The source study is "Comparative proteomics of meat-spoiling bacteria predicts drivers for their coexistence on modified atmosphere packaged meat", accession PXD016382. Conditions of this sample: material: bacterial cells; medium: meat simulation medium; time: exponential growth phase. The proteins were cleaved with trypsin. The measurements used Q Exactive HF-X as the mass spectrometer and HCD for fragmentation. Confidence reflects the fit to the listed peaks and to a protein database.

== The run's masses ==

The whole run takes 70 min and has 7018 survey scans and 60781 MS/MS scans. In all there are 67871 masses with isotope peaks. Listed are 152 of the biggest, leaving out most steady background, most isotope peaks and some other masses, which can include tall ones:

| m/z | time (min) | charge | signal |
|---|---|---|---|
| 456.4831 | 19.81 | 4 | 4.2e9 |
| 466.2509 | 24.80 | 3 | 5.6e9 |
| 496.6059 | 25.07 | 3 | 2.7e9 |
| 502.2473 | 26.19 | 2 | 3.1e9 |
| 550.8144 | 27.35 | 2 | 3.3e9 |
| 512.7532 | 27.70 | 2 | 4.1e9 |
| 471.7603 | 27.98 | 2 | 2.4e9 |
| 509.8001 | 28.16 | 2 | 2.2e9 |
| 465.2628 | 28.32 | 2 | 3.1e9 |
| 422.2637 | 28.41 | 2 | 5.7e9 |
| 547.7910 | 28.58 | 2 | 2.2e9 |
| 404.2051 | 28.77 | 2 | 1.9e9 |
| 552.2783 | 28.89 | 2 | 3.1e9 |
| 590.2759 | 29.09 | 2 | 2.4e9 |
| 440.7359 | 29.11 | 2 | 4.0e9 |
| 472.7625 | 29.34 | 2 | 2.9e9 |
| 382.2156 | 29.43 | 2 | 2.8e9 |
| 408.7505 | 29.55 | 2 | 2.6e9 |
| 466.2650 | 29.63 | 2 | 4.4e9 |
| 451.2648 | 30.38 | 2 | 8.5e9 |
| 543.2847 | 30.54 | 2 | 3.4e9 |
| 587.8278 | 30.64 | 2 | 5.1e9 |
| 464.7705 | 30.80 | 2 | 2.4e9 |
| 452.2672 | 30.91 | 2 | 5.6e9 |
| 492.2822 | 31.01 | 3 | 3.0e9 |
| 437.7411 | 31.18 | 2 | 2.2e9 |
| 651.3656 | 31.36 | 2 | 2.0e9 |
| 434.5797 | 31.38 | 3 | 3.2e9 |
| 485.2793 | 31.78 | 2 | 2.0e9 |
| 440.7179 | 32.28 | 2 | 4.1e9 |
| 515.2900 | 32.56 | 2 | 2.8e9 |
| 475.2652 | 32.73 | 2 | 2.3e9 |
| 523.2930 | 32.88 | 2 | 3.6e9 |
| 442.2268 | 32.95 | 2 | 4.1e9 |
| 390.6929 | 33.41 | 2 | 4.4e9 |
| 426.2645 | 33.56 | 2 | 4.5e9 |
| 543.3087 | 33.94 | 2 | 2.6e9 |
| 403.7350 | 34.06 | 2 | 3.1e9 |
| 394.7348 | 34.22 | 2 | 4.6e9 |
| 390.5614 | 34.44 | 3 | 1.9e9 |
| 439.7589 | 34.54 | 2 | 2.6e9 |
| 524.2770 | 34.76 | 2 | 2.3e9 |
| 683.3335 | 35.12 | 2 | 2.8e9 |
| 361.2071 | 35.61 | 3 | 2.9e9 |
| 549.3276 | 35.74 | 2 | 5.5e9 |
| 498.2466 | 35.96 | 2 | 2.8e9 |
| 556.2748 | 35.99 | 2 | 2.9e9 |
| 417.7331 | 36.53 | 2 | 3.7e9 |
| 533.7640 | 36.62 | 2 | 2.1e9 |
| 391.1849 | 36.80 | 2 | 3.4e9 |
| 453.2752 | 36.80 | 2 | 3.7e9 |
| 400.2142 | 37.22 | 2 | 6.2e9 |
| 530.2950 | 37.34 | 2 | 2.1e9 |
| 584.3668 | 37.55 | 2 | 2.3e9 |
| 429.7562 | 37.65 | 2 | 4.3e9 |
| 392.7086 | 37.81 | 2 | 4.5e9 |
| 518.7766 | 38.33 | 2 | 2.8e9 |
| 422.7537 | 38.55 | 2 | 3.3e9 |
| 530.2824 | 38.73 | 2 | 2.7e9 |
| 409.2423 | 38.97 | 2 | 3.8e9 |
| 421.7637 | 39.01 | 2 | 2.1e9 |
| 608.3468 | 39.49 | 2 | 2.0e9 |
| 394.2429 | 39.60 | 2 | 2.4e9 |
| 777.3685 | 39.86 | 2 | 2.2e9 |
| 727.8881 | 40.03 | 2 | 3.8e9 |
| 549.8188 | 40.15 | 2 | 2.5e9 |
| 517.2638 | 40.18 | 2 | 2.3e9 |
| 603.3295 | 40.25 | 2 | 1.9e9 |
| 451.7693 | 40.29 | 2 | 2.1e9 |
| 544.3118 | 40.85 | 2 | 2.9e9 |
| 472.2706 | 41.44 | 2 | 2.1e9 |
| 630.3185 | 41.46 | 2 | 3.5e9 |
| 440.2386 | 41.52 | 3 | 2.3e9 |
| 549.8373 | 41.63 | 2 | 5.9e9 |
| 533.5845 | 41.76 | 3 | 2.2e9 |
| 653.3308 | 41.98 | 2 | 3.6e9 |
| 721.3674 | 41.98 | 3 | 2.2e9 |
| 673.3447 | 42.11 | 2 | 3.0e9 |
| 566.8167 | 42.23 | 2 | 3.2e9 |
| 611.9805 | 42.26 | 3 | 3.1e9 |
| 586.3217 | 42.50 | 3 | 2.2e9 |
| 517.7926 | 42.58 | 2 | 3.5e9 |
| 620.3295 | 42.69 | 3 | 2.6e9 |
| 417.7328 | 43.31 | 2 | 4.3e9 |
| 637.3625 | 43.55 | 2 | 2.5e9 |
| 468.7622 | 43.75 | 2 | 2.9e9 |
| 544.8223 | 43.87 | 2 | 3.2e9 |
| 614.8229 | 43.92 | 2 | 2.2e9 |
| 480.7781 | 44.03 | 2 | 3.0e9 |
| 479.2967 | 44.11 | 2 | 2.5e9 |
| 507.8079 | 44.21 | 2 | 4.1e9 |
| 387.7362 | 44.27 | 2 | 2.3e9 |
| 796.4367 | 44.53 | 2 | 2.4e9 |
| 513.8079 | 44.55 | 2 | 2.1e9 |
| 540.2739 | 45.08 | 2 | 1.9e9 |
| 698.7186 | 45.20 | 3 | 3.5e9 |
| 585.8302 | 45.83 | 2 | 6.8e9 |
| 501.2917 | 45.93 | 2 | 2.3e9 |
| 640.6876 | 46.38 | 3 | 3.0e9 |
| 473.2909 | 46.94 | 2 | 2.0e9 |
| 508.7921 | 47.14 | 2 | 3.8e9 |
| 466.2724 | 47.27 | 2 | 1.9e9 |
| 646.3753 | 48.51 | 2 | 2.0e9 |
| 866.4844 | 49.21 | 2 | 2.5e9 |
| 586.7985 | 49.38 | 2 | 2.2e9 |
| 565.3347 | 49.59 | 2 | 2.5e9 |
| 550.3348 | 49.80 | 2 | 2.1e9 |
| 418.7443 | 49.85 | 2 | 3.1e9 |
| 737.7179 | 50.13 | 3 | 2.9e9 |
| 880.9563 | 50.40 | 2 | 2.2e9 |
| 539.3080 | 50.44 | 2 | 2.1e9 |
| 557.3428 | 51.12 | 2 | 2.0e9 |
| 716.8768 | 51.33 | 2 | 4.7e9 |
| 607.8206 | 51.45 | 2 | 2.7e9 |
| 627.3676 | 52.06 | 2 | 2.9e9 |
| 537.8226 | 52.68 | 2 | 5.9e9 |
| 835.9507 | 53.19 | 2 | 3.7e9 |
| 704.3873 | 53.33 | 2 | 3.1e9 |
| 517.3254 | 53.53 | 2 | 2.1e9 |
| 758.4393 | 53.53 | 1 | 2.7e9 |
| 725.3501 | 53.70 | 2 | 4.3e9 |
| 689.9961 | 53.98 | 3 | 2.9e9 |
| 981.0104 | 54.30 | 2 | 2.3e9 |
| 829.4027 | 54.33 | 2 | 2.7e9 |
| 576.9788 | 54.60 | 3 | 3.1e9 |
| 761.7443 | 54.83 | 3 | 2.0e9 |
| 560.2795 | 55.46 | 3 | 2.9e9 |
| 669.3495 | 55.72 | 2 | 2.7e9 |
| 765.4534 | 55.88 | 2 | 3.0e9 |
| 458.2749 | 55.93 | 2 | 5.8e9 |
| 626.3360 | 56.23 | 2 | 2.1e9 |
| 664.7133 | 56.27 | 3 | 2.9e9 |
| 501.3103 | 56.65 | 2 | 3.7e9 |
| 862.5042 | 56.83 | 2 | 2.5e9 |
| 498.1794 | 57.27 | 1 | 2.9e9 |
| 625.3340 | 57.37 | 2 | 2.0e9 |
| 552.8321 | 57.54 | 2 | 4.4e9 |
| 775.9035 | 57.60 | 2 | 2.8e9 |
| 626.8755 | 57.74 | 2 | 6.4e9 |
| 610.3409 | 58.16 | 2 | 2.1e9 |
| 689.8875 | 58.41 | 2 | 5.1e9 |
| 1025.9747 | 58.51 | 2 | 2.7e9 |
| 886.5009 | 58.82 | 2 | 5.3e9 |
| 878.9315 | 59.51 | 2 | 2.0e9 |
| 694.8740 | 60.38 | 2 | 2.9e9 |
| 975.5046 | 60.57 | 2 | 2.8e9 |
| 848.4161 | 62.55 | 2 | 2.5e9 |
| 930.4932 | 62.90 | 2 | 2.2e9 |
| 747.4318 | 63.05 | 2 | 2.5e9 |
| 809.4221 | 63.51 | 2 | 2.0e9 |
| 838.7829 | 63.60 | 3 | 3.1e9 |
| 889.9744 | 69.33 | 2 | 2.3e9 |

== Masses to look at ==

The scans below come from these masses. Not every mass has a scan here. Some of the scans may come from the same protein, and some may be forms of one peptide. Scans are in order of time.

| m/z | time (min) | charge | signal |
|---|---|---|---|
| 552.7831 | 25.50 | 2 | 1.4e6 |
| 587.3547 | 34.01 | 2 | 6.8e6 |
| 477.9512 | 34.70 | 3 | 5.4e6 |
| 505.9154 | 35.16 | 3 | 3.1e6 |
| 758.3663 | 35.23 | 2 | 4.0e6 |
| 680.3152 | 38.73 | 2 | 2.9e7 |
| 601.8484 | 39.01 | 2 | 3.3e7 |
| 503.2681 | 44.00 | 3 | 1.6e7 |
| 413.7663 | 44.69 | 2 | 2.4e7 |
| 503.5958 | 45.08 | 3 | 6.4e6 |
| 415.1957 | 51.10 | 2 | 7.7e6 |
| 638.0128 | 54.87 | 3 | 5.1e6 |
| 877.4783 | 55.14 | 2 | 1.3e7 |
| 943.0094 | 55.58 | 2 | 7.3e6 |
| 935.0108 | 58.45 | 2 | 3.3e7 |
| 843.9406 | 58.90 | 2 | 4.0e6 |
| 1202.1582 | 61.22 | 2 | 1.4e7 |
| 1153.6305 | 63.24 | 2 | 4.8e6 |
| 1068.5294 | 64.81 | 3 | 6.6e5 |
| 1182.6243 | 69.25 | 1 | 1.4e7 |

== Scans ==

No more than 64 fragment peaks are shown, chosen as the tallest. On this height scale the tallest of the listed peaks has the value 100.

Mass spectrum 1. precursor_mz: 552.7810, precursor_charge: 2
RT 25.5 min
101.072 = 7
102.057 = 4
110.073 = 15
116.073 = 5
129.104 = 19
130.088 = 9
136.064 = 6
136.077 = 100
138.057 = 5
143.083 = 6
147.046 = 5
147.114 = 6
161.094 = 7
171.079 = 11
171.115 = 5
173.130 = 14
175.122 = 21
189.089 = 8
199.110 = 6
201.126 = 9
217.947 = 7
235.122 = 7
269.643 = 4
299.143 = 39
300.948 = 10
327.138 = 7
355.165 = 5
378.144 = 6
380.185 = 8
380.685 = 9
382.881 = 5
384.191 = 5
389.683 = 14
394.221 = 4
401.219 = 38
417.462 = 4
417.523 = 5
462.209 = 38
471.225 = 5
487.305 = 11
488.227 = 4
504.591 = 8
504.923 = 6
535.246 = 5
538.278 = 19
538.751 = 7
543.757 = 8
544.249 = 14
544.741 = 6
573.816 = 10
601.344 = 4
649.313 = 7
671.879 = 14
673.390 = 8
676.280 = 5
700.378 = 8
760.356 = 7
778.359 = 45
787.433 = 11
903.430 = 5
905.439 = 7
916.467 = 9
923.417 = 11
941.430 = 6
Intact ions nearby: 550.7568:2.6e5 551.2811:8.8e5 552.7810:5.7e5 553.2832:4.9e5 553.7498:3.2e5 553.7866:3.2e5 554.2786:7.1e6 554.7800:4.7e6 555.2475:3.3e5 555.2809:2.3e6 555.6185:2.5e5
Rank 1: STENWSRPK (prob. 0.80) / something else (prob. 0.20)
Peak annotations: 102.057 (imm(E)); 129.104 (y(1)-H2O); 130.088 (y(1)-NH3); 147.114 (y(1)); 161.094 (a(2)); 171.079 (b(2)-H2O); 189.089 (b(2)); 394.221 (y(6)++); 471.225 (b(8)-NH3++); 487.305 (y(4)); 673.390 (y(5)); 787.433 (y(6)); 916.467 (y(7)); 941.430 (b(8)-NH3)

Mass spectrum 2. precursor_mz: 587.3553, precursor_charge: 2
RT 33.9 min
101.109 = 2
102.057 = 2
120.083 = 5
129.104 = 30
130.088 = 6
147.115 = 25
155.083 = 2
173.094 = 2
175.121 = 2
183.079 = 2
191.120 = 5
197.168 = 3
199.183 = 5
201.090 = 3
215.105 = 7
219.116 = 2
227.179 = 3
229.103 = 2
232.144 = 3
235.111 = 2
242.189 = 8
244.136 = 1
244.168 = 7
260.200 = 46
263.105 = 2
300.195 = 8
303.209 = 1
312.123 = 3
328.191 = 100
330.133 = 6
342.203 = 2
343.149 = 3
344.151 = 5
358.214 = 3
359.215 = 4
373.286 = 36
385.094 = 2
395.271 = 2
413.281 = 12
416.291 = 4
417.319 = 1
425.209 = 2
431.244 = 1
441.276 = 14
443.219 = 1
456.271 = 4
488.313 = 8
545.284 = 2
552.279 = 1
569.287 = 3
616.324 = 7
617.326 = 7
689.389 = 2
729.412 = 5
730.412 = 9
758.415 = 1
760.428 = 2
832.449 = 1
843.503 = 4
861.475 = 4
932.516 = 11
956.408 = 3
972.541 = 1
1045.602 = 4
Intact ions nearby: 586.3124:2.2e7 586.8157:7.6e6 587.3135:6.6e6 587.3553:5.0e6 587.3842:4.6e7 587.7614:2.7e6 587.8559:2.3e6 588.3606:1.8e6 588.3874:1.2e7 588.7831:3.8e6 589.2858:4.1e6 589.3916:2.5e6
Rank 1: KIATAASDLGVK (prob. 0.90)
Peak annotations: 101.109 (a(1)); 129.104 (y(1)-H2O); 130.088 (y(1)-NH3); 147.115 (y(1)); 242.189 (b(2)); 303.209 (y(3)); 416.291 (y(4)); 431.244 (y(9)++); 689.389 (y(7)); 758.415 (b(8)); 760.428 (y(8)); 861.475 (y(9)); 932.516 (y(10)); 1045.602 (y(11))
Probably mixed in: EAEIIANAGQR (2+), giving 175.121 (y(1)); 201.090 (b(2)); 330.133 (b(3)); 443.219 (b(4)); 545.284 (y(5)); 616.324 (y(6)); 729.412 (y(7))

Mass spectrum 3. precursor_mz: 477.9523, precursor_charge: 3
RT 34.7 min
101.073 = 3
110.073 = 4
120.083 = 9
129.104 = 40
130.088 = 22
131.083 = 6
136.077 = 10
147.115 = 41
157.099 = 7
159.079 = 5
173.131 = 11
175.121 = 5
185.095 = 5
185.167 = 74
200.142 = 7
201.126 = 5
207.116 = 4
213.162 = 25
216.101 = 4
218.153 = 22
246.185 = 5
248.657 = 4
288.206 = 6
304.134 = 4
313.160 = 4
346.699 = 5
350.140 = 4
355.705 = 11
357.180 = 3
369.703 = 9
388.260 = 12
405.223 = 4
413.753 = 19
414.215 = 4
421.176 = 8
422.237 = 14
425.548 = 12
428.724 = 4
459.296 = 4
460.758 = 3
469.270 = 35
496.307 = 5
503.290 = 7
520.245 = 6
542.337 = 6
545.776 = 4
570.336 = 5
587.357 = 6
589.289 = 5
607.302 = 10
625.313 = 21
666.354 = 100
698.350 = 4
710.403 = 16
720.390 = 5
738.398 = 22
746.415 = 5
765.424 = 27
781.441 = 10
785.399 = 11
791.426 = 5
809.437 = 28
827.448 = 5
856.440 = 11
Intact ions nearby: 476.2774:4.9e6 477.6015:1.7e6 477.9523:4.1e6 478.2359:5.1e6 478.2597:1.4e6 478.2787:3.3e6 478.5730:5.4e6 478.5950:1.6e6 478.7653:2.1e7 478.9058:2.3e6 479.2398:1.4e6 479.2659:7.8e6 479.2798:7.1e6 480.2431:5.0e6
Rank 1: TKTNISTVQAQLK (prob. 0.90)
Peak annotations: 101.073 (imm(Q)); 129.104 (y(1)-H2O); 130.088 (y(1)-NH3); 147.115 (y(1)); 157.099 (b(3)-H2O++); 388.260 (y(3)); 459.296 (y(4)); 570.336 (y(5)-NH3); 587.357 (y(5)); 746.415 (b(7))

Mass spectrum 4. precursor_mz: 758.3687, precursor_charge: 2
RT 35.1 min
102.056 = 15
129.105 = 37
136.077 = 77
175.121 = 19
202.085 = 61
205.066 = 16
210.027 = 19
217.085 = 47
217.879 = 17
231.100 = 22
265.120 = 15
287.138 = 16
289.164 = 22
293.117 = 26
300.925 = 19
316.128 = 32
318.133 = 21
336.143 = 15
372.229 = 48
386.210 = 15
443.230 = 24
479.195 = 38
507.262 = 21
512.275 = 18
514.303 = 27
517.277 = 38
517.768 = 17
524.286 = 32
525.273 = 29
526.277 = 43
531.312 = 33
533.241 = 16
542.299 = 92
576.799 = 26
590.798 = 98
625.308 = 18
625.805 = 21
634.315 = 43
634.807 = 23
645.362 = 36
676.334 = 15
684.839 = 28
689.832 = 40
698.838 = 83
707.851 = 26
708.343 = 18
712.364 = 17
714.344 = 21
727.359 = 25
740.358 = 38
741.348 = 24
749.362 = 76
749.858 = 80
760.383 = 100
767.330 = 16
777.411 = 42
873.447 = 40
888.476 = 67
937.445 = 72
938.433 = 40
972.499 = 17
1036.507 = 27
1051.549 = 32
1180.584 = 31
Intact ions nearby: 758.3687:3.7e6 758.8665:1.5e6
Rank 1: RFGGLNDKYESET (prob. 0.99)
Peak annotations: 102.056 (y(1)-H2O); 136.077 (imm(Y)); 217.085 (ES internal); 231.100 (y(2)-H2O); 265.120 (YE-CO internal); 293.117 (YE internal); 318.133 (y(3)-H2O); 336.143 (y(3)); 517.277 (b(9)-H2O++); 517.768 (b(9)-NH3++); 526.277 (b(9)++); 531.312 (b(5)); 590.798 (b(10)++); 625.308 (b(11)-H2O++); 625.805 (b(11)-NH3++); 634.315 (b(11)++); 645.362 (b(6)); 689.832 (b(12)-H2O++); 698.838 (b(12)++); 749.362 (precursor-H2O++); 749.858 (precursor-NH3++); 760.383 (b(7)); 888.476 (b(8)); 1051.549 (b(9)); 1180.584 (b(10))
Probably mixed in: NSNYVGIEQDTM(+15.99)K (2+), giving 202.085 (b(2)); 316.128 (b(3)); 479.195 (b(4)); 767.330 (y(6)); 937.445 (y(8)); 1036.507 (y(9))

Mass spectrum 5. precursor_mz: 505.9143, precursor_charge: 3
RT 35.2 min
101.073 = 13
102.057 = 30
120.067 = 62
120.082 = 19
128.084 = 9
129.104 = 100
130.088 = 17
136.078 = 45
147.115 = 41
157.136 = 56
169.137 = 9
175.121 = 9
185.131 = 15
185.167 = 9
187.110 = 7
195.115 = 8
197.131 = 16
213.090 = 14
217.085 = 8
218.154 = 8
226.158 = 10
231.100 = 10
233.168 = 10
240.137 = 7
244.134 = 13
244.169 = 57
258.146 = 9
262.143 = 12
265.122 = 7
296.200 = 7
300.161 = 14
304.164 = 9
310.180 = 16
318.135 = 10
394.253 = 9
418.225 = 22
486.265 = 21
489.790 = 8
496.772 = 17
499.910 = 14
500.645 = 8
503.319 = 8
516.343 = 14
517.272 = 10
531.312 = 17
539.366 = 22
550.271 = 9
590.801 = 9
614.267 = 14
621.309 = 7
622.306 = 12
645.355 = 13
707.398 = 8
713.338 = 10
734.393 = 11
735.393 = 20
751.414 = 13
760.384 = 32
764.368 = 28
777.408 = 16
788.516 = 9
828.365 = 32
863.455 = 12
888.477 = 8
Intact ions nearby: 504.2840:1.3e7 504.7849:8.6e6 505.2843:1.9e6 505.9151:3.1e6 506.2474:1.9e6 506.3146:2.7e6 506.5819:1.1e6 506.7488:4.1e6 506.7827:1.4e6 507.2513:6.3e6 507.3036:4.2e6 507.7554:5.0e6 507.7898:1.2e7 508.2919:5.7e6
The same neutral mass as scan 4, in a different charge state and at about the same time. Recurring here: that scan's b(5), b(6), b(7), b(8) and b(10)++.
Rank 1: RFGGLNDKYESET (prob. 0.99)
Peak annotations: 102.057 (y(1)-H2O); 120.067 (y(1)); 120.082 (imm(F)); 136.078 (imm(Y)); 231.100 (y(2)-H2O); 318.135 (y(3)-H2O); 418.225 (b(4)); 499.910 (precursor-H2O+++); 503.319 (a(5)); 517.272 (b(9)-H2O++); 531.312 (b(5)); 590.801 (b(10)++); 645.355 (b(6)); 760.384 (b(7)); 888.477 (b(8))
Probably mixed in: AIDVYEM(+15.99)R (2+), giving 175.121 (y(1)); 185.131 (b(2)); 300.161 (b(3)); 614.267 (y(4)); 713.338 (y(5)); 828.365 (y(6))

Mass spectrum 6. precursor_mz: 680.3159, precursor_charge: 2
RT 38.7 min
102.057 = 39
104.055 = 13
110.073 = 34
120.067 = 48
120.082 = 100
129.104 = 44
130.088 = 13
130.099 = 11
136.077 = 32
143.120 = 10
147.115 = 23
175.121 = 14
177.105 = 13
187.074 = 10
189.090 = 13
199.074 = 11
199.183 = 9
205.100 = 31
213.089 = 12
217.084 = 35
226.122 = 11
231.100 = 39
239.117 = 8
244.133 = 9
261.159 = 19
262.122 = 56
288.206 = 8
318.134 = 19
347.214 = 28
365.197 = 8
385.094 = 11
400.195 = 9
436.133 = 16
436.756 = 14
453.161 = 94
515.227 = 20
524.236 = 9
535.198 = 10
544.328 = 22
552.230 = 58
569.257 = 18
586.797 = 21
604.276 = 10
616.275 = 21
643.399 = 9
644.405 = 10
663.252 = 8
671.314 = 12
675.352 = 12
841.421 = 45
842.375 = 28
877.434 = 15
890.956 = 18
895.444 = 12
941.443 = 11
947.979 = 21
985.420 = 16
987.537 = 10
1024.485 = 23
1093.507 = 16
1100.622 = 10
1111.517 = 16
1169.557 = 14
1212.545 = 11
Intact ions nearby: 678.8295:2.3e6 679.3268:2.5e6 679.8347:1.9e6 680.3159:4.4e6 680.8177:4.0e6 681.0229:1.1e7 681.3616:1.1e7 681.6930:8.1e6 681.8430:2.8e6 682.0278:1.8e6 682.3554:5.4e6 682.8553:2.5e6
Compared with scan 5, the neutral mass is about 156.10 Da lighter. Shared peaks include that scan's y(1). Shifted by that mass: that scan's b(4) to 262.122 (b(3) here), b(7) to 604.276 (b(6) here).
Rank 1: FGGLNDKYESET (prob. 0.99)
Peak annotations: 102.057 (y(1)-H2O); 120.067 (y(1)); 120.082 (imm(F)); 136.077 (imm(Y)); 177.105 (a(2)); 205.100 (b(2)); 231.100 (y(2)-H2O); 262.122 (b(3)); 318.134 (y(3)-H2O); 569.257 (y(10)-H2O++); 604.276 (b(6)); 671.314 (precursor-H2O++); 877.434 (b(8)-H2O); 895.444 (b(8)); 985.420 (y(8)); 1024.485 (b(9)); 1093.507 (b(10)-H2O); 1111.517 (b(10)); 1212.545 (y(11))
Probably mixed in: GRADDTPEVIDNRLEVNK (3+), giving 147.115 (y(1)); 261.159 (y(2)); 400.195 (b(4)); 515.227 (b(5)); 616.275 (b(6)); 842.375 (b(8)); 941.443 (b(9)); 987.537 (y(8)); 1100.622 (y(9)); 1169.557 (b(11))

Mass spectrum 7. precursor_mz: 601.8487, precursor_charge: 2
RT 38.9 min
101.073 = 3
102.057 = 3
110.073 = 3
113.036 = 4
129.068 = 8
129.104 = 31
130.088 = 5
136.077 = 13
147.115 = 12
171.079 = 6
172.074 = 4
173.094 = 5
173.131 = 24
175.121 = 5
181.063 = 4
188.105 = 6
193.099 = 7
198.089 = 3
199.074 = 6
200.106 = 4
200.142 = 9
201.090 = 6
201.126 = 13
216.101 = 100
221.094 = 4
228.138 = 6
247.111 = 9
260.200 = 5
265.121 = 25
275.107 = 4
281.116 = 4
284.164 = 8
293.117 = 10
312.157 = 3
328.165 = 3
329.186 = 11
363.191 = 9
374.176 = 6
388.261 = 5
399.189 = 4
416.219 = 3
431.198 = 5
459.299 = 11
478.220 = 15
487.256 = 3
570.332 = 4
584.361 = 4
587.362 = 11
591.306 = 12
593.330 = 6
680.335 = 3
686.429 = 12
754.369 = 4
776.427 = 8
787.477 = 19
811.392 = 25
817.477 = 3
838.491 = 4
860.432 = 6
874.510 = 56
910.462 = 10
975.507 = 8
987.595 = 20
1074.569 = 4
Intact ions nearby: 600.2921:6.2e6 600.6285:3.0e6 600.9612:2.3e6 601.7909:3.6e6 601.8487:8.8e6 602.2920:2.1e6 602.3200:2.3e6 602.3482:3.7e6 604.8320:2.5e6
Relative to scan 3, this peptide measures about 229.15 Da lighter. Shared peaks include scan 3's y(1), y(3), y(4) and y(5).
Rank 1: TNISTVQAQLK (prob. 0.99)
Peak annotations: 101.073 (imm(Q)); 129.104 (y(1)-H2O); 130.088 (y(1)-NH3); 147.115 (y(1)); 173.131 (IS-CO internal); 188.105 (a(2)); 198.089 (b(2)-H2O); 199.074 (b(2)-NH3); 200.106 (QA internal); 200.142 (NI-CO internal); 201.126 (IS internal); 216.101 (b(2)); 228.138 (NI internal); 260.200 (y(2)); 312.157 (b(3)-NH3); 328.165 (QAQ internal); 329.186 (b(3)); 388.261 (y(3)); 399.189 (b(4)-NH3); 416.219 (b(4)); 459.299 (y(4)); 570.332 (y(5)-NH3); 587.362 (y(5)); 593.330 (precursor-NH3++); 686.429 (y(6)); 787.477 (y(7)); 874.510 (y(8)); 987.595 (y(9))

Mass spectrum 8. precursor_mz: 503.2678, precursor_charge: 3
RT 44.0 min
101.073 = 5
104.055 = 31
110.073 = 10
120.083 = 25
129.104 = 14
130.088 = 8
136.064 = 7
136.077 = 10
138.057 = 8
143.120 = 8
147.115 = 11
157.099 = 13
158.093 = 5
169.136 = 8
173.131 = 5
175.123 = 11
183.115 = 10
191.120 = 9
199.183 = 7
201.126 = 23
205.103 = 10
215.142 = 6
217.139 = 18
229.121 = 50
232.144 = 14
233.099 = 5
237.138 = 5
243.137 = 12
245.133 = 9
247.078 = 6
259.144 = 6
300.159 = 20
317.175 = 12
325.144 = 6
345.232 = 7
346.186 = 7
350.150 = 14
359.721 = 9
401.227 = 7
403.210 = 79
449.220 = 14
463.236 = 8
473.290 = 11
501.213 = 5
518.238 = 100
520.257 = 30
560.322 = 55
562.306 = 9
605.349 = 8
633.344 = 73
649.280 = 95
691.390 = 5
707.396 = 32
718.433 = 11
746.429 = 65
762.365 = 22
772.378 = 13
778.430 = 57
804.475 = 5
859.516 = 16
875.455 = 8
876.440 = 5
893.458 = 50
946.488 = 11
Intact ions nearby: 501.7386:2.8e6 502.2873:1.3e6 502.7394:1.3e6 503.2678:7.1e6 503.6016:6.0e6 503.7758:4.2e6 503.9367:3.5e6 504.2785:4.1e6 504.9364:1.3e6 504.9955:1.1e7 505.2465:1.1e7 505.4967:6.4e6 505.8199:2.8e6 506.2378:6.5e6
Rank 1: IPDHVAIIMDGNGR (prob. 0.99)
Peak annotations: 104.055 (imm(M)); 110.073 (imm(H)); 158.093 (y(1)-NH3); 175.123 (y(1)); 217.139 (IM-CO internal); 232.144 (y(2)); 237.138 (HV internal); 245.133 (IM internal); 247.078 (MD internal); 317.175 (b(6)++); 325.144 (y(6)++); 346.186 (y(3)); 350.150 (PDH internal); 403.210 (y(4)); 449.220 (PDHV internal); 463.236 (b(4)); 501.213 (y(5)-NH3); 518.238 (y(5)); 520.257 (PDHVA internal); 562.306 (b(5)); 605.349 (a(6)); 633.344 (b(6)); 649.280 (y(6)); 718.433 (a(7)); 746.429 (b(7)); 762.365 (y(7)); 859.516 (b(8)); 875.455 (y(8)); 946.488 (y(9))

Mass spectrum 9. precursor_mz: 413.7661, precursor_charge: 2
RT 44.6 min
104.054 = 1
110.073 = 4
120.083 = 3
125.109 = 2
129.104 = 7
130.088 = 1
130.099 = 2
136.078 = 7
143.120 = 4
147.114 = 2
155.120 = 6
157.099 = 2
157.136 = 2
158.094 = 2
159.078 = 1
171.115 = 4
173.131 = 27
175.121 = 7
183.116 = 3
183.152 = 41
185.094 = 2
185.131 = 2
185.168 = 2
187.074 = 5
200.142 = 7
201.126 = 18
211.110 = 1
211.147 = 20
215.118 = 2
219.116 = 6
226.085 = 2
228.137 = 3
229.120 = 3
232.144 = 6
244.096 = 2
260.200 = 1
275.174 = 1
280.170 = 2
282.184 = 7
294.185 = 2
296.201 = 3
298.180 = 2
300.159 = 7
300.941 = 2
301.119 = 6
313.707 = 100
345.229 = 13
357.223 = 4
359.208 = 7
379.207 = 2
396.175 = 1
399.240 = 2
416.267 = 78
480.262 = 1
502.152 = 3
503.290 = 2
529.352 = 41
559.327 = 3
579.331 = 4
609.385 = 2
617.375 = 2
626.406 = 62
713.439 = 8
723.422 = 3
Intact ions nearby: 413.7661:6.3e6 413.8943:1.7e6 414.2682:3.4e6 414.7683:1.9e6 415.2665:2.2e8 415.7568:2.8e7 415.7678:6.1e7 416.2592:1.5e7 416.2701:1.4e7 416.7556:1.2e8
Rank 1: LSPLALGR (prob. 0.99)
Peak annotations: 143.120 (LG-CO internal); 157.099 (SP-CO internal); 157.136 (LA-CO internal); 158.094 (y(1)-NH3); 171.115 (LG internal); 173.131 (a(2)); 175.121 (y(1)); 183.116 (b(2)-H2O); 183.152 (PL-CO internal); 185.094 (SP internal); 185.131 (LA internal); 201.126 (b(2)); 211.147 (PL internal); 215.118 (y(2)-NH3); 232.144 (y(2)); 280.170 (b(3)-H2O); 282.184 (PLA internal); 298.180 (b(3)); 313.707 (y(6)++); 345.229 (y(3)); 357.223 (y(7)++); 399.240 (y(4)-NH3); 416.267 (y(4)); 529.352 (y(5)); 609.385 (y(6)-NH3); 626.406 (y(6)); 713.439 (y(7))

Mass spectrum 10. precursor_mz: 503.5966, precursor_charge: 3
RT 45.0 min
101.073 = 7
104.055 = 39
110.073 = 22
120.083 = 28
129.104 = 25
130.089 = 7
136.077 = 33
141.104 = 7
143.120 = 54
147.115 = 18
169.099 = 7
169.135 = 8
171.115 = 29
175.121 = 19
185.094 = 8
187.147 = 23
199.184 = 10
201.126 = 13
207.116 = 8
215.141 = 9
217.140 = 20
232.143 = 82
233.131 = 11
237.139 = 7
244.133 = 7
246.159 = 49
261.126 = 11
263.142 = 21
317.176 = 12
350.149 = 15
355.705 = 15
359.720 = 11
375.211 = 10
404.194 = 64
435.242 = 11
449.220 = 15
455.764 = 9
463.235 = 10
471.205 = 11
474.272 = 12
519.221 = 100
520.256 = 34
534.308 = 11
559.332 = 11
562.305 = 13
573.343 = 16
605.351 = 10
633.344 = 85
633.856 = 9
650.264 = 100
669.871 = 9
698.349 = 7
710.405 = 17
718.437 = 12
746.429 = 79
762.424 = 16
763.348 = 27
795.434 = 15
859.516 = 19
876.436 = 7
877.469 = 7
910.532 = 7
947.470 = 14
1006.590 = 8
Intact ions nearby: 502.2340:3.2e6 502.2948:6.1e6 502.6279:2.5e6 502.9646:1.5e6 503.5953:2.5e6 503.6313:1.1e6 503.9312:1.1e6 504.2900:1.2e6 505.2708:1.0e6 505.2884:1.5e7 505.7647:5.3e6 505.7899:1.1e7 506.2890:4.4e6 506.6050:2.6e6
Compared with scan 8, the neutral mass is about 0.99 Da heavier. Recurring here: scan 8's b(4), b(5), b(6), b(6)++, b(7), b(8), y(1) and y(2). Shifted by that mass: scan 8's y(4) to 404.194, y(5) to 519.221, y(6) to 650.264, y(7) to 763.348, y(8) to 876.436.
Rank 1: IPDHVAIIMDGN(+0.98)GR (prob. 0.98)
Peak annotations: 104.055 (imm(M)); 110.073 (imm(H)); 143.120 (VA-CO internal); 171.115 (VA internal); 175.121 (y(1)); 232.143 (y(2)); 237.139 (HV internal); 317.176 (b(6)++); 350.149 (PDH internal); 404.194 (y(4)); 435.242 (a(4)); 449.220 (PDHV internal); 463.235 (b(4)); 519.221 (y(5)); 520.256 (PDHVA internal); 534.308 (a(5)); 562.305 (b(5)); 605.351 (a(6)); 633.344 (b(6)); 650.264 (y(6)); 698.349 (y(13)++); 718.437 (a(7)); 746.429 (b(7)); 763.348 (y(7)); 859.516 (b(8)); 876.436 (y(8)); 947.470 (y(9))

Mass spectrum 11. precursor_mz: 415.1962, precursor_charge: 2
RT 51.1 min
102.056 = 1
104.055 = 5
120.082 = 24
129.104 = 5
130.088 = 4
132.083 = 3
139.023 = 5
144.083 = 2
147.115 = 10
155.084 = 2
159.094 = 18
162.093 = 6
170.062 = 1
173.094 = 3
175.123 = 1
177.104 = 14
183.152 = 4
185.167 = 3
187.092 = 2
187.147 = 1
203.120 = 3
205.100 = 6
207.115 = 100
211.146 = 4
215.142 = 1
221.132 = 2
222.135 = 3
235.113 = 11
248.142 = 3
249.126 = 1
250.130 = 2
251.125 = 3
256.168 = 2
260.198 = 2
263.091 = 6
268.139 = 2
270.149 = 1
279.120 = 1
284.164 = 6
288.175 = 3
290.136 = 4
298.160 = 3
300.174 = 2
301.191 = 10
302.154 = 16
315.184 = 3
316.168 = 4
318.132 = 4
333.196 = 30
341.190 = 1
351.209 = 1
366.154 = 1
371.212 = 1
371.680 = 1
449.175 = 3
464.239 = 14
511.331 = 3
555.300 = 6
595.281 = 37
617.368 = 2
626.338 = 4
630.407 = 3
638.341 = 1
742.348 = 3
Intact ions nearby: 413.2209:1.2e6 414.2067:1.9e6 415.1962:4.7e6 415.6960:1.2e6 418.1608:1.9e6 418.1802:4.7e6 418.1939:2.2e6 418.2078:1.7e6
Rank 1: no peptide assigned

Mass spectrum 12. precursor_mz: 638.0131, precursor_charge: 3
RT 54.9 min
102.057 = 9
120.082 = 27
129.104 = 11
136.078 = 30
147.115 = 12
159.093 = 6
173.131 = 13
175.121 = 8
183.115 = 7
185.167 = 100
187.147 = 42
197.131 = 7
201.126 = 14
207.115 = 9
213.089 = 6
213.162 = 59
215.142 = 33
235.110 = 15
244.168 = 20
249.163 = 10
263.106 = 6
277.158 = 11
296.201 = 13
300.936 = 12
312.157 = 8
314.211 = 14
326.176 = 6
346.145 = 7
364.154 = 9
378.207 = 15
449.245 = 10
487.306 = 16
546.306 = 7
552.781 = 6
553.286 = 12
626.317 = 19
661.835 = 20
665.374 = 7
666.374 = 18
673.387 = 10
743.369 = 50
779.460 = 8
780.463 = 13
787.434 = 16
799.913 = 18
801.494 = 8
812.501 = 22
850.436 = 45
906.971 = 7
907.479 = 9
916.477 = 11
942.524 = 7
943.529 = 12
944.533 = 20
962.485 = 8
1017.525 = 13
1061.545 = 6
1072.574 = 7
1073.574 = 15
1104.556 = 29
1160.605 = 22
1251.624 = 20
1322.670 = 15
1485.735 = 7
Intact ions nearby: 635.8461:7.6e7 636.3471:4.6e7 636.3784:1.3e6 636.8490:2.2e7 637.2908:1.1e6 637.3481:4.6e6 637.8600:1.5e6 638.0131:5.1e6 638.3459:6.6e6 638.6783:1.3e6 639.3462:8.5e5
Rank 1: VLTLYAFSTENWSRPK (prob. 0.99)
Peak annotations: 102.057 (imm(E)); 120.082 (imm(F)); 129.104 (y(1)-H2O); 136.078 (imm(Y)); 147.115 (y(1)); 159.093 (imm(W)); 185.167 (a(2)); 187.147 (LT-CO internal); 197.131 (LT-H2O internal); 207.115 (YA-CO internal); 213.162 (b(2)); 215.142 (LT internal); 235.110 (YA internal); 244.168 (y(2)); 249.163 (LY-CO internal); 277.158 (LY internal); 296.201 (b(3)-H2O); 314.211 (b(3)); 378.207 (TLY internal); 449.245 (TLYA internal); 487.306 (y(4)); 552.781 (y(9)++); 626.317 (y(10)++); 661.835 (y(11)++); 673.387 (y(5)); 743.369 (y(12)++); 787.434 (y(6)); 799.913 (y(13)++); 850.436 (y(14)++); 906.971 (y(15)++); 907.479 (y(15)++ M+1); 916.477 (y(7)); 1017.525 (y(8)); 1104.556 (y(9)); 1251.624 (y(10)); 1322.670 (y(11)); 1485.735 (y(12))

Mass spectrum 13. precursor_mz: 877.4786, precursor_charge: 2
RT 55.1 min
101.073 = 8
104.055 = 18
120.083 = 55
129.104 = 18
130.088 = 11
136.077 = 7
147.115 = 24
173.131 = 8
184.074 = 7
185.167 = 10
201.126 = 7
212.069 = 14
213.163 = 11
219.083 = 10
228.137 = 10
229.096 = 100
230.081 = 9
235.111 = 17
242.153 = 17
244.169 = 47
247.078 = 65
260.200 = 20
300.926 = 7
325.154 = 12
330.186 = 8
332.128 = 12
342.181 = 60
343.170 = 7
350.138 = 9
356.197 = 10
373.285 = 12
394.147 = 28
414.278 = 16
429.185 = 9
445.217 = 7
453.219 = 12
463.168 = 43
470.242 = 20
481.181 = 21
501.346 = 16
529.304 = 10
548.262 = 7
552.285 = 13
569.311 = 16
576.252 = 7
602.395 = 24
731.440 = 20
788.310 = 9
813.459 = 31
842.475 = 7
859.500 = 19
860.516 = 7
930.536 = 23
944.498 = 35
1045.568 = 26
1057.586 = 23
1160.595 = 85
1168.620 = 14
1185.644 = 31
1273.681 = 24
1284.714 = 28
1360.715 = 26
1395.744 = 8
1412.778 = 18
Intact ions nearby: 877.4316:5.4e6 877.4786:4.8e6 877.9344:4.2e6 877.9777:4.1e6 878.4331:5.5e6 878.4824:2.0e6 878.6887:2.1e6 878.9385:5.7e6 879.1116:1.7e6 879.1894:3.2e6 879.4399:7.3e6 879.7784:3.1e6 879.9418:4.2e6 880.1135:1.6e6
Rank 1: NNIQVQIMGNIDGLPK (prob. 0.99)
Peak annotations: 101.073 (imm(Q)); 104.055 (imm(M)); 129.104 (y(1)-H2O); 130.088 (y(1)-NH3); 147.115 (y(1)); 212.069 (b(2)-NH3); 228.137 (NI internal); 229.096 (b(2)); 242.153 (IQ internal); 244.169 (y(2)); 325.154 (b(3)-NH3); 342.181 (b(3)); 356.197 (NIQ internal); 414.278 (y(4)); 453.219 (b(4)-NH3); 470.242 (b(4)); 529.304 (y(5)); 552.285 (b(5)-NH3); 569.311 (b(5)); 813.459 (y(8)); 944.498 (y(9)); 1057.586 (y(10)); 1168.620 (y(11)-NH3); 1185.644 (y(11)); 1284.714 (y(12)); 1395.744 (y(13)-NH3); 1412.778 (y(13))
Probably mixed in: MDFSIDDAQETGAIIK (2+), giving 247.078 (b(2)); 260.200 (y(2)); 373.285 (y(3)); 394.147 (b(3)); 481.181 (b(4)); 501.346 (y(5)); 602.395 (y(6)); 731.440 (y(7)); 859.500 (y(8)); 930.536 (y(9)); 1045.568 (y(10)); 1160.595 (y(11)); 1273.681 (y(12)); 1360.715 (y(13))

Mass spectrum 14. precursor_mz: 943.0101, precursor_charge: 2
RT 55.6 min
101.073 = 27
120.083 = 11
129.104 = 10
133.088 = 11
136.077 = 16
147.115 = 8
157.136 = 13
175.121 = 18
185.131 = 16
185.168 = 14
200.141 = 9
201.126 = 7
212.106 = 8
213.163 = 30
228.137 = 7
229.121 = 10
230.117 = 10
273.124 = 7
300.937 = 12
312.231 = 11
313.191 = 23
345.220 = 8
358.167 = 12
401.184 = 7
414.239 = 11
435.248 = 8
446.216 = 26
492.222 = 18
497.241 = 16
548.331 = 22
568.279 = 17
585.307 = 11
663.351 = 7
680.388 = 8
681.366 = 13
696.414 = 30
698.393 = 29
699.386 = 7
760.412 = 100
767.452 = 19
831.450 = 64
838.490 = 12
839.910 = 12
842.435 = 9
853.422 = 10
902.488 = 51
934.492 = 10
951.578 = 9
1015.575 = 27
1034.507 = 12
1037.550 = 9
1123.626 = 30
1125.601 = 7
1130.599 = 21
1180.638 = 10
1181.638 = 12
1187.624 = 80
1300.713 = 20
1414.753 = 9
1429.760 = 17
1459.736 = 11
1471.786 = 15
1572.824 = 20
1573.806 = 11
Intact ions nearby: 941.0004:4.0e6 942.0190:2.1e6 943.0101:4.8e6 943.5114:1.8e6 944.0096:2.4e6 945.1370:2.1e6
Rank 1: ALQTGNLGDLAAPDLM(+15.99)IR (prob. 0.99)
Peak annotations: 101.073 (imm(Q)); 157.136 (a(2)); 175.121 (y(1)); 185.131 (b(2)); 200.141 (NL-CO internal); 201.126 (DL-CO internal); 212.106 (QT-H2O internal); 228.137 (NL internal); 229.121 (DL internal); 230.117 (QT internal); 273.124 (TGN internal); 313.191 (b(3)); 401.184 (QTGN internal); 414.239 (b(4)); 435.248 (y(3)); 548.331 (y(4)); 568.279 (b(6)-NH3); 585.307 (b(6)); 680.388 (b(7)-H2O); 681.366 (b(7)-NH3); 696.414 (y(6)-CH4SO); 698.393 (b(7)); 760.412 (y(6)); 767.452 (y(7)-CH4SO); 831.450 (y(7)); 838.490 (y(8)-CH4SO); 842.435 (y(16)-NH3++); 853.422 (b(9)-NH3); 902.488 (y(8)); 934.492 (precursor-NH3++); 951.578 (y(9)-CH4SO); 1015.575 (y(9)); 1123.626 (y(11)-CH4SO); 1125.601 (b(12)); 1130.599 (y(10)); 1187.624 (y(11)); 1300.713 (y(12)); 1414.753 (y(13)); 1471.786 (y(14)); 1572.824 (y(15))

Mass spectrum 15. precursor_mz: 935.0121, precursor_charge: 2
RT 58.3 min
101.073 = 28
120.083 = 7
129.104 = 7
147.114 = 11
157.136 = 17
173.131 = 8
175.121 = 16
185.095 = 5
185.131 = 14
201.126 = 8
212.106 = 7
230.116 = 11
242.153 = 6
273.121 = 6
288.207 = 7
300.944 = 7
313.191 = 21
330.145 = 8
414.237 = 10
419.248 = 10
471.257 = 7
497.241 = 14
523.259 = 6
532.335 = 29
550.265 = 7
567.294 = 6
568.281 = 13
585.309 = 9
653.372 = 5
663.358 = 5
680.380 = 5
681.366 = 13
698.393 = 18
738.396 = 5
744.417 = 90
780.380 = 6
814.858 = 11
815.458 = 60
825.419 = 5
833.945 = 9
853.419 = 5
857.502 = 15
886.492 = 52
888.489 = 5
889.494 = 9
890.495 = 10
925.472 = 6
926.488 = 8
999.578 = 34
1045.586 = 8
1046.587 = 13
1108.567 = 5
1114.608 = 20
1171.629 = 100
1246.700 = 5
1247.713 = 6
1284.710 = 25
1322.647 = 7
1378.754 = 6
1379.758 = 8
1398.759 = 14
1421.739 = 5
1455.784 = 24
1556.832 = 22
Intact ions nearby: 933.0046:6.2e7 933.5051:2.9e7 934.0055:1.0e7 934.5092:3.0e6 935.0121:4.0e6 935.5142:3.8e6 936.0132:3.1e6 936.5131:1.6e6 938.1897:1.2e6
Compared with scan 14, this peptide measures about 16.00 Da lighter. Shared peaks include scan 14's b(2), b(3), b(4), b(6), b(7) and y(1). Shifted by that mass: that scan's y(3) to 419.248, y(4) to 532.335, y(6) to 744.417, y(7) to 815.458, y(8) to 886.492.
Rank 1: ALQTGNLGDLAAPDLMIR (prob. 0.99)
Peak annotations: 101.073 (imm(Q)); 157.136 (a(2)); 175.121 (y(1)); 185.131 (b(2)); 212.106 (QT-H2O internal); 230.116 (QT internal); 242.153 (LQ internal); 273.121 (TGN internal); 288.207 (y(2)); 313.191 (b(3)); 414.237 (b(4)); 419.248 (y(3)); 532.335 (y(4)); 567.294 (b(6)-H2O); 568.281 (b(6)-NH3); 585.309 (b(6)); 680.380 (b(7)-H2O); 681.366 (b(7)-NH3); 698.393 (b(7)); 744.417 (y(6)); 815.458 (y(7)); 833.945 (y(16)-H2O++); 853.419 (b(9)-NH3); 886.492 (y(8)); 926.488 (precursor-NH3++); 999.578 (y(9)); 1114.608 (y(10)); 1171.629 (y(11)); 1284.710 (y(12)); 1398.759 (y(13)); 1455.784 (y(14)); 1556.832 (y(15))

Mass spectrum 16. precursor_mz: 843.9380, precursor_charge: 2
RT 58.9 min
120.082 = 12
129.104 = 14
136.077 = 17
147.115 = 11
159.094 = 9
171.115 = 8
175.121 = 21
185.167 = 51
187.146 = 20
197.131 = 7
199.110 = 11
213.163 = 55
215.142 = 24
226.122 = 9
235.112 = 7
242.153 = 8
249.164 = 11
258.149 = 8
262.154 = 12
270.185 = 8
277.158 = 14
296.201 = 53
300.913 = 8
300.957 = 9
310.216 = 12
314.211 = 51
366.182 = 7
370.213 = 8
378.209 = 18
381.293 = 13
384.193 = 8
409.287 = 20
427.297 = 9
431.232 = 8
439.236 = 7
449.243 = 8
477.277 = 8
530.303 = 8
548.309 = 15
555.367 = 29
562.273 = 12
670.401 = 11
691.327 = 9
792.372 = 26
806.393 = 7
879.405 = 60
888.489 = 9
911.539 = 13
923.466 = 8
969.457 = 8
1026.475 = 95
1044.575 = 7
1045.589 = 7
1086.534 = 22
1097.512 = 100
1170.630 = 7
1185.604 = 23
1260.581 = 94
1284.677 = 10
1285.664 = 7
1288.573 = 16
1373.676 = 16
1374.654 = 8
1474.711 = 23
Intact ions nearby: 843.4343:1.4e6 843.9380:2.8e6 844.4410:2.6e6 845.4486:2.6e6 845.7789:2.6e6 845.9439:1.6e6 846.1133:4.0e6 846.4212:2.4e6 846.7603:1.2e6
Compared with scan 12, the neutral mass is about 225.16 Da lighter. Shared peaks include scan 12's b(2) and b(3). Moved by the same mass: that scan's y(4) to 262.154 (y(2) here), y(7) to 691.327 (y(5) here), y(8) to 792.372 (y(6) here), y(9) to 879.405 (y(7) here), y(10) to 1026.475 (y(8) here).
Rank 1: VLTLYAFSTENWSR (prob. 0.99)
Peak annotations: 120.082 (imm(F)); 136.077 (imm(Y)); 159.094 (imm(W)); 175.121 (y(1)); 185.167 (a(2)); 187.146 (LT-CO internal); 197.131 (LT-H2O internal); 213.163 (b(2)); 215.142 (LT internal); 235.112 (YA internal); 249.164 (LY-CO internal); 262.154 (y(2)); 277.158 (LY internal); 296.201 (b(3)-H2O); 314.211 (b(3)); 378.209 (TLY internal); 409.287 (b(4)-H2O); 427.297 (b(4)); 449.243 (TLYA internal); 691.327 (y(5)); 792.372 (y(6)); 879.405 (y(7)); 1026.475 (y(8)); 1097.512 (y(9)); 1260.581 (y(10)); 1373.676 (y(11)); 1474.711 (y(12))

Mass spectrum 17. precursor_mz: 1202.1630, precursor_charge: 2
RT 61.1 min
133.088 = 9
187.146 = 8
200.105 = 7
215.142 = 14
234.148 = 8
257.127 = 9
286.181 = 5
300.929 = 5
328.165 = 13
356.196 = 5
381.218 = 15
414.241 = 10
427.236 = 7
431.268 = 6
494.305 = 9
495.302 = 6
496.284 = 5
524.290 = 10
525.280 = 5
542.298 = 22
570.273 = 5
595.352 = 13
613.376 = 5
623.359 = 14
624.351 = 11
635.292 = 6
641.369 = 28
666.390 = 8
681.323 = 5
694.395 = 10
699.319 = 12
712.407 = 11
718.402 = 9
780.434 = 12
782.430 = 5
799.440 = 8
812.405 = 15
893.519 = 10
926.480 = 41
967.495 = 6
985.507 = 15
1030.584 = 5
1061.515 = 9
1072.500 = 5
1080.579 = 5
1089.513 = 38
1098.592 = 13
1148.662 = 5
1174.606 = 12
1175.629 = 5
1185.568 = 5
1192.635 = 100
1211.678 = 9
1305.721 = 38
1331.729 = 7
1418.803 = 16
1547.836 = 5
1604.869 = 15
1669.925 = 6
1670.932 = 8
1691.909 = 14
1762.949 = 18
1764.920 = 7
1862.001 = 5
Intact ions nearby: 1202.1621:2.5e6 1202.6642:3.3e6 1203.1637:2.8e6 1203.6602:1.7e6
Rank 1: TLAQQVASGEILPSDINATLFSK (prob. 0.99)
Peak annotations: 187.146 (a(2)); 200.105 (AQ internal); 215.142 (b(2)); 234.148 (y(2)); 257.127 (QQ internal); 286.181 (b(3)); 328.165 (AQQ internal); 356.196 (QQV internal); 381.218 (y(3)); 414.241 (b(4)); 427.236 (AQQV internal); 494.305 (y(4)); 524.290 (b(5)-H2O); 542.298 (b(5)); 595.352 (y(5)); 613.376 (a(6)); 623.359 (b(6)-H2O); 641.369 (b(6)); 666.390 (y(6)); 694.395 (b(7)-H2O); 712.407 (b(7)); 780.434 (y(7)); 799.440 (b(8)); 893.519 (y(8)); 967.495 (b(10)-H2O); 985.507 (b(10)); 1080.579 (b(11)-H2O); 1098.592 (b(11)); 1192.635 (y(11)); 1211.678 (b(12)); 1305.721 (y(12)); 1418.803 (y(13)); 1604.869 (y(15)); 1691.909 (y(16)); 1762.949 (y(17)); 1862.001 (y(18))

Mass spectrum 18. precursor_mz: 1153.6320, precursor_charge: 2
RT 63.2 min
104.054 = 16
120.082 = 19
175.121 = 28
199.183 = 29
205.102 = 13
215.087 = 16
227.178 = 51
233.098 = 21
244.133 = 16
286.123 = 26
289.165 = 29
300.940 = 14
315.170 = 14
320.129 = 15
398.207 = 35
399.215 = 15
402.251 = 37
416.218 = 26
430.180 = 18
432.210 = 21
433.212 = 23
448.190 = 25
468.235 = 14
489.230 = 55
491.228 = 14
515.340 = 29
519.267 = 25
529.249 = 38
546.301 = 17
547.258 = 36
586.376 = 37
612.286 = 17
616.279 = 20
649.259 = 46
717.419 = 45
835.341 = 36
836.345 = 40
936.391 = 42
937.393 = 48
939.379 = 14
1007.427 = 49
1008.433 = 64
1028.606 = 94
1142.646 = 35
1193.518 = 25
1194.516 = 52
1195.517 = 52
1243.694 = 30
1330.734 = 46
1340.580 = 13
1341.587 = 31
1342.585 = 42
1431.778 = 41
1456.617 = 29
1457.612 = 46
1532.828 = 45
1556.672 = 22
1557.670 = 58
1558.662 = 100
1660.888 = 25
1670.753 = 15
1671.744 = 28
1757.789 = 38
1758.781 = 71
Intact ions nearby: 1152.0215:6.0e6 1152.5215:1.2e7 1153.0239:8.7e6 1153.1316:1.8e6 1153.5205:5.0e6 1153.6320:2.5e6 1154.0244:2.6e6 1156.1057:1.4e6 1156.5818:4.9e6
Rank 1: LLVDGFQTTSTNPTLMALLNR with an M+1 precursor (prob. 0.99)
Peak annotations: 104.054 (imm(M)); 120.082 (imm(F)); 175.121 (y(1)); 199.183 (a(2)); 227.178 (b(2)); 289.165 (y(2)); 320.129 (DGF internal); 402.251 (y(3)); 448.190 (DGFQ internal); 515.340 (y(4)); 586.376 (y(5)); 717.419 (y(6)); 1028.606 (y(9)); 1142.646 (y(10)); 1243.694 (y(11)); 1330.734 (y(12)); 1431.778 (y(13)); 1532.828 (y(14)); 1660.888 (y(15))

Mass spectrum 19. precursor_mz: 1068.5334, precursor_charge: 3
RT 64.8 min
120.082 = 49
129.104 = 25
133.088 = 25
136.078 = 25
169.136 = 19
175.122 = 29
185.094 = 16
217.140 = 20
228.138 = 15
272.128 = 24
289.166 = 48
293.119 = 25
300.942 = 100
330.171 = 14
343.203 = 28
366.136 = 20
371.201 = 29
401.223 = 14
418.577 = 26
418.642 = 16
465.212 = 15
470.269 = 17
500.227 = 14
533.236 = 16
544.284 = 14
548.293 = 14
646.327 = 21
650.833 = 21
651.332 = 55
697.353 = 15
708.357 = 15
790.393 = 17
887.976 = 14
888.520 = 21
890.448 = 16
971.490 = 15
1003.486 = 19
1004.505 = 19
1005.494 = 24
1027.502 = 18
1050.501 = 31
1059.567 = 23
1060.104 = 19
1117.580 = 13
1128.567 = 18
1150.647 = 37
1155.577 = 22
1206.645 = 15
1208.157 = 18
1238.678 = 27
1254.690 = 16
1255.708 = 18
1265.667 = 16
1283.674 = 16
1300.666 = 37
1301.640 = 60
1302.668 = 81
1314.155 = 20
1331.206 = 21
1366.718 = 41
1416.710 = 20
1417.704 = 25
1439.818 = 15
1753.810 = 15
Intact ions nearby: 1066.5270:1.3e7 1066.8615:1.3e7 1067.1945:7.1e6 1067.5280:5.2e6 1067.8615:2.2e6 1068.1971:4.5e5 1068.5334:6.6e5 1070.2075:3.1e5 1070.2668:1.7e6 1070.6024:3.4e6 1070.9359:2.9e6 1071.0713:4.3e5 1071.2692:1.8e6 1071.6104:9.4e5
Rank 1: no reliable match

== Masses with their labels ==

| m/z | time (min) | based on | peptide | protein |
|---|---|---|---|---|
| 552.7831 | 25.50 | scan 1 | STENWSRPK (uncertain) | Isoprenyl transferase (A0AB35G095), if the peptide is right |
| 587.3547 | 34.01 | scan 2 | KIATAASDLGVK | Isoprenyl transferase (A0AB35G095) |
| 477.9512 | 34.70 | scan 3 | TKTNISTVQAQLK | Isoprenyl transferase (A0AB35G095) |
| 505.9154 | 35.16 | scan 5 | RFGGLNDKYESET | Isoprenyl transferase (A0AB35G095) |
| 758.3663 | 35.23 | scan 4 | RFGGLNDKYESET | Isoprenyl transferase (A0AB35G095) |
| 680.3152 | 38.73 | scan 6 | FGGLNDKYESET | Isoprenyl transferase (A0AB35G095) |
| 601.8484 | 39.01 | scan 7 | TNISTVQAQLK | Isoprenyl transferase (A0AB35G095) |
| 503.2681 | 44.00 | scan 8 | IPDHVAIIMDGNGR | Isoprenyl transferase (A0AB35G095) |
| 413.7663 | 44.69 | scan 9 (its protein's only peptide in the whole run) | LSPLALGR | Sodium:proton antiporter (A0AB35FZE3) (rests on one peptide) |
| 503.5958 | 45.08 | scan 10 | IPDHVAIIMDGN(+0.98)GR | Isoprenyl transferase (A0AB35G095) |
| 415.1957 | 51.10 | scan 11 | no label | - |
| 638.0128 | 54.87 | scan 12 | VLTLYAFSTENWSRPK | Isoprenyl transferase (A0AB35G095) |
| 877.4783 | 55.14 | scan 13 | NNIQVQIMGNIDGLPK | Isoprenyl transferase (A0AB35G095) |
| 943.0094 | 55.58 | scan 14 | ALQTGNLGDLAAPDLM(+15.99)IR | Isoprenyl transferase (A0AB35G095) |
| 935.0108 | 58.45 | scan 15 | ALQTGNLGDLAAPDLMIR | Isoprenyl transferase (A0AB35G095) |
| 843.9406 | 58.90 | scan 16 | VLTLYAFSTENWSR | Isoprenyl transferase (A0AB35G095) |
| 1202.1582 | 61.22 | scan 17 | TLAQQVASGEILPSDINATLFSK | Isoprenyl transferase (A0AB35G095) |
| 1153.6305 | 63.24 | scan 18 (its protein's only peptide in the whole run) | LLVDGFQTTSTNPTLMALLNR with an M+1 precursor | Sodium:proton antiporter (A0AB35FZE3) (rests on one peptide) |
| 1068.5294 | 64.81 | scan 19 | no label | - |
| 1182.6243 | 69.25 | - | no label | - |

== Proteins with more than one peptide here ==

- Scans 2, 3, 4, 5, 6, 7, 8, 10, 12, 13, 14, 15, 16 and 17: 11 peptides of Isoprenyl transferase (KII88_07395, A0AB35G095). These scans cover residues 6-32, 54-81, 105-120, 159-199 and 247-259 of its 259 residues. Scan 1 may belong here too.
- Scans 9 and 18: 2 peptides of Sodium:proton antiporter (KII88_05110, A0AB35FZE3). These scans cover residues 278-298 and 382-389 of its 453 residues.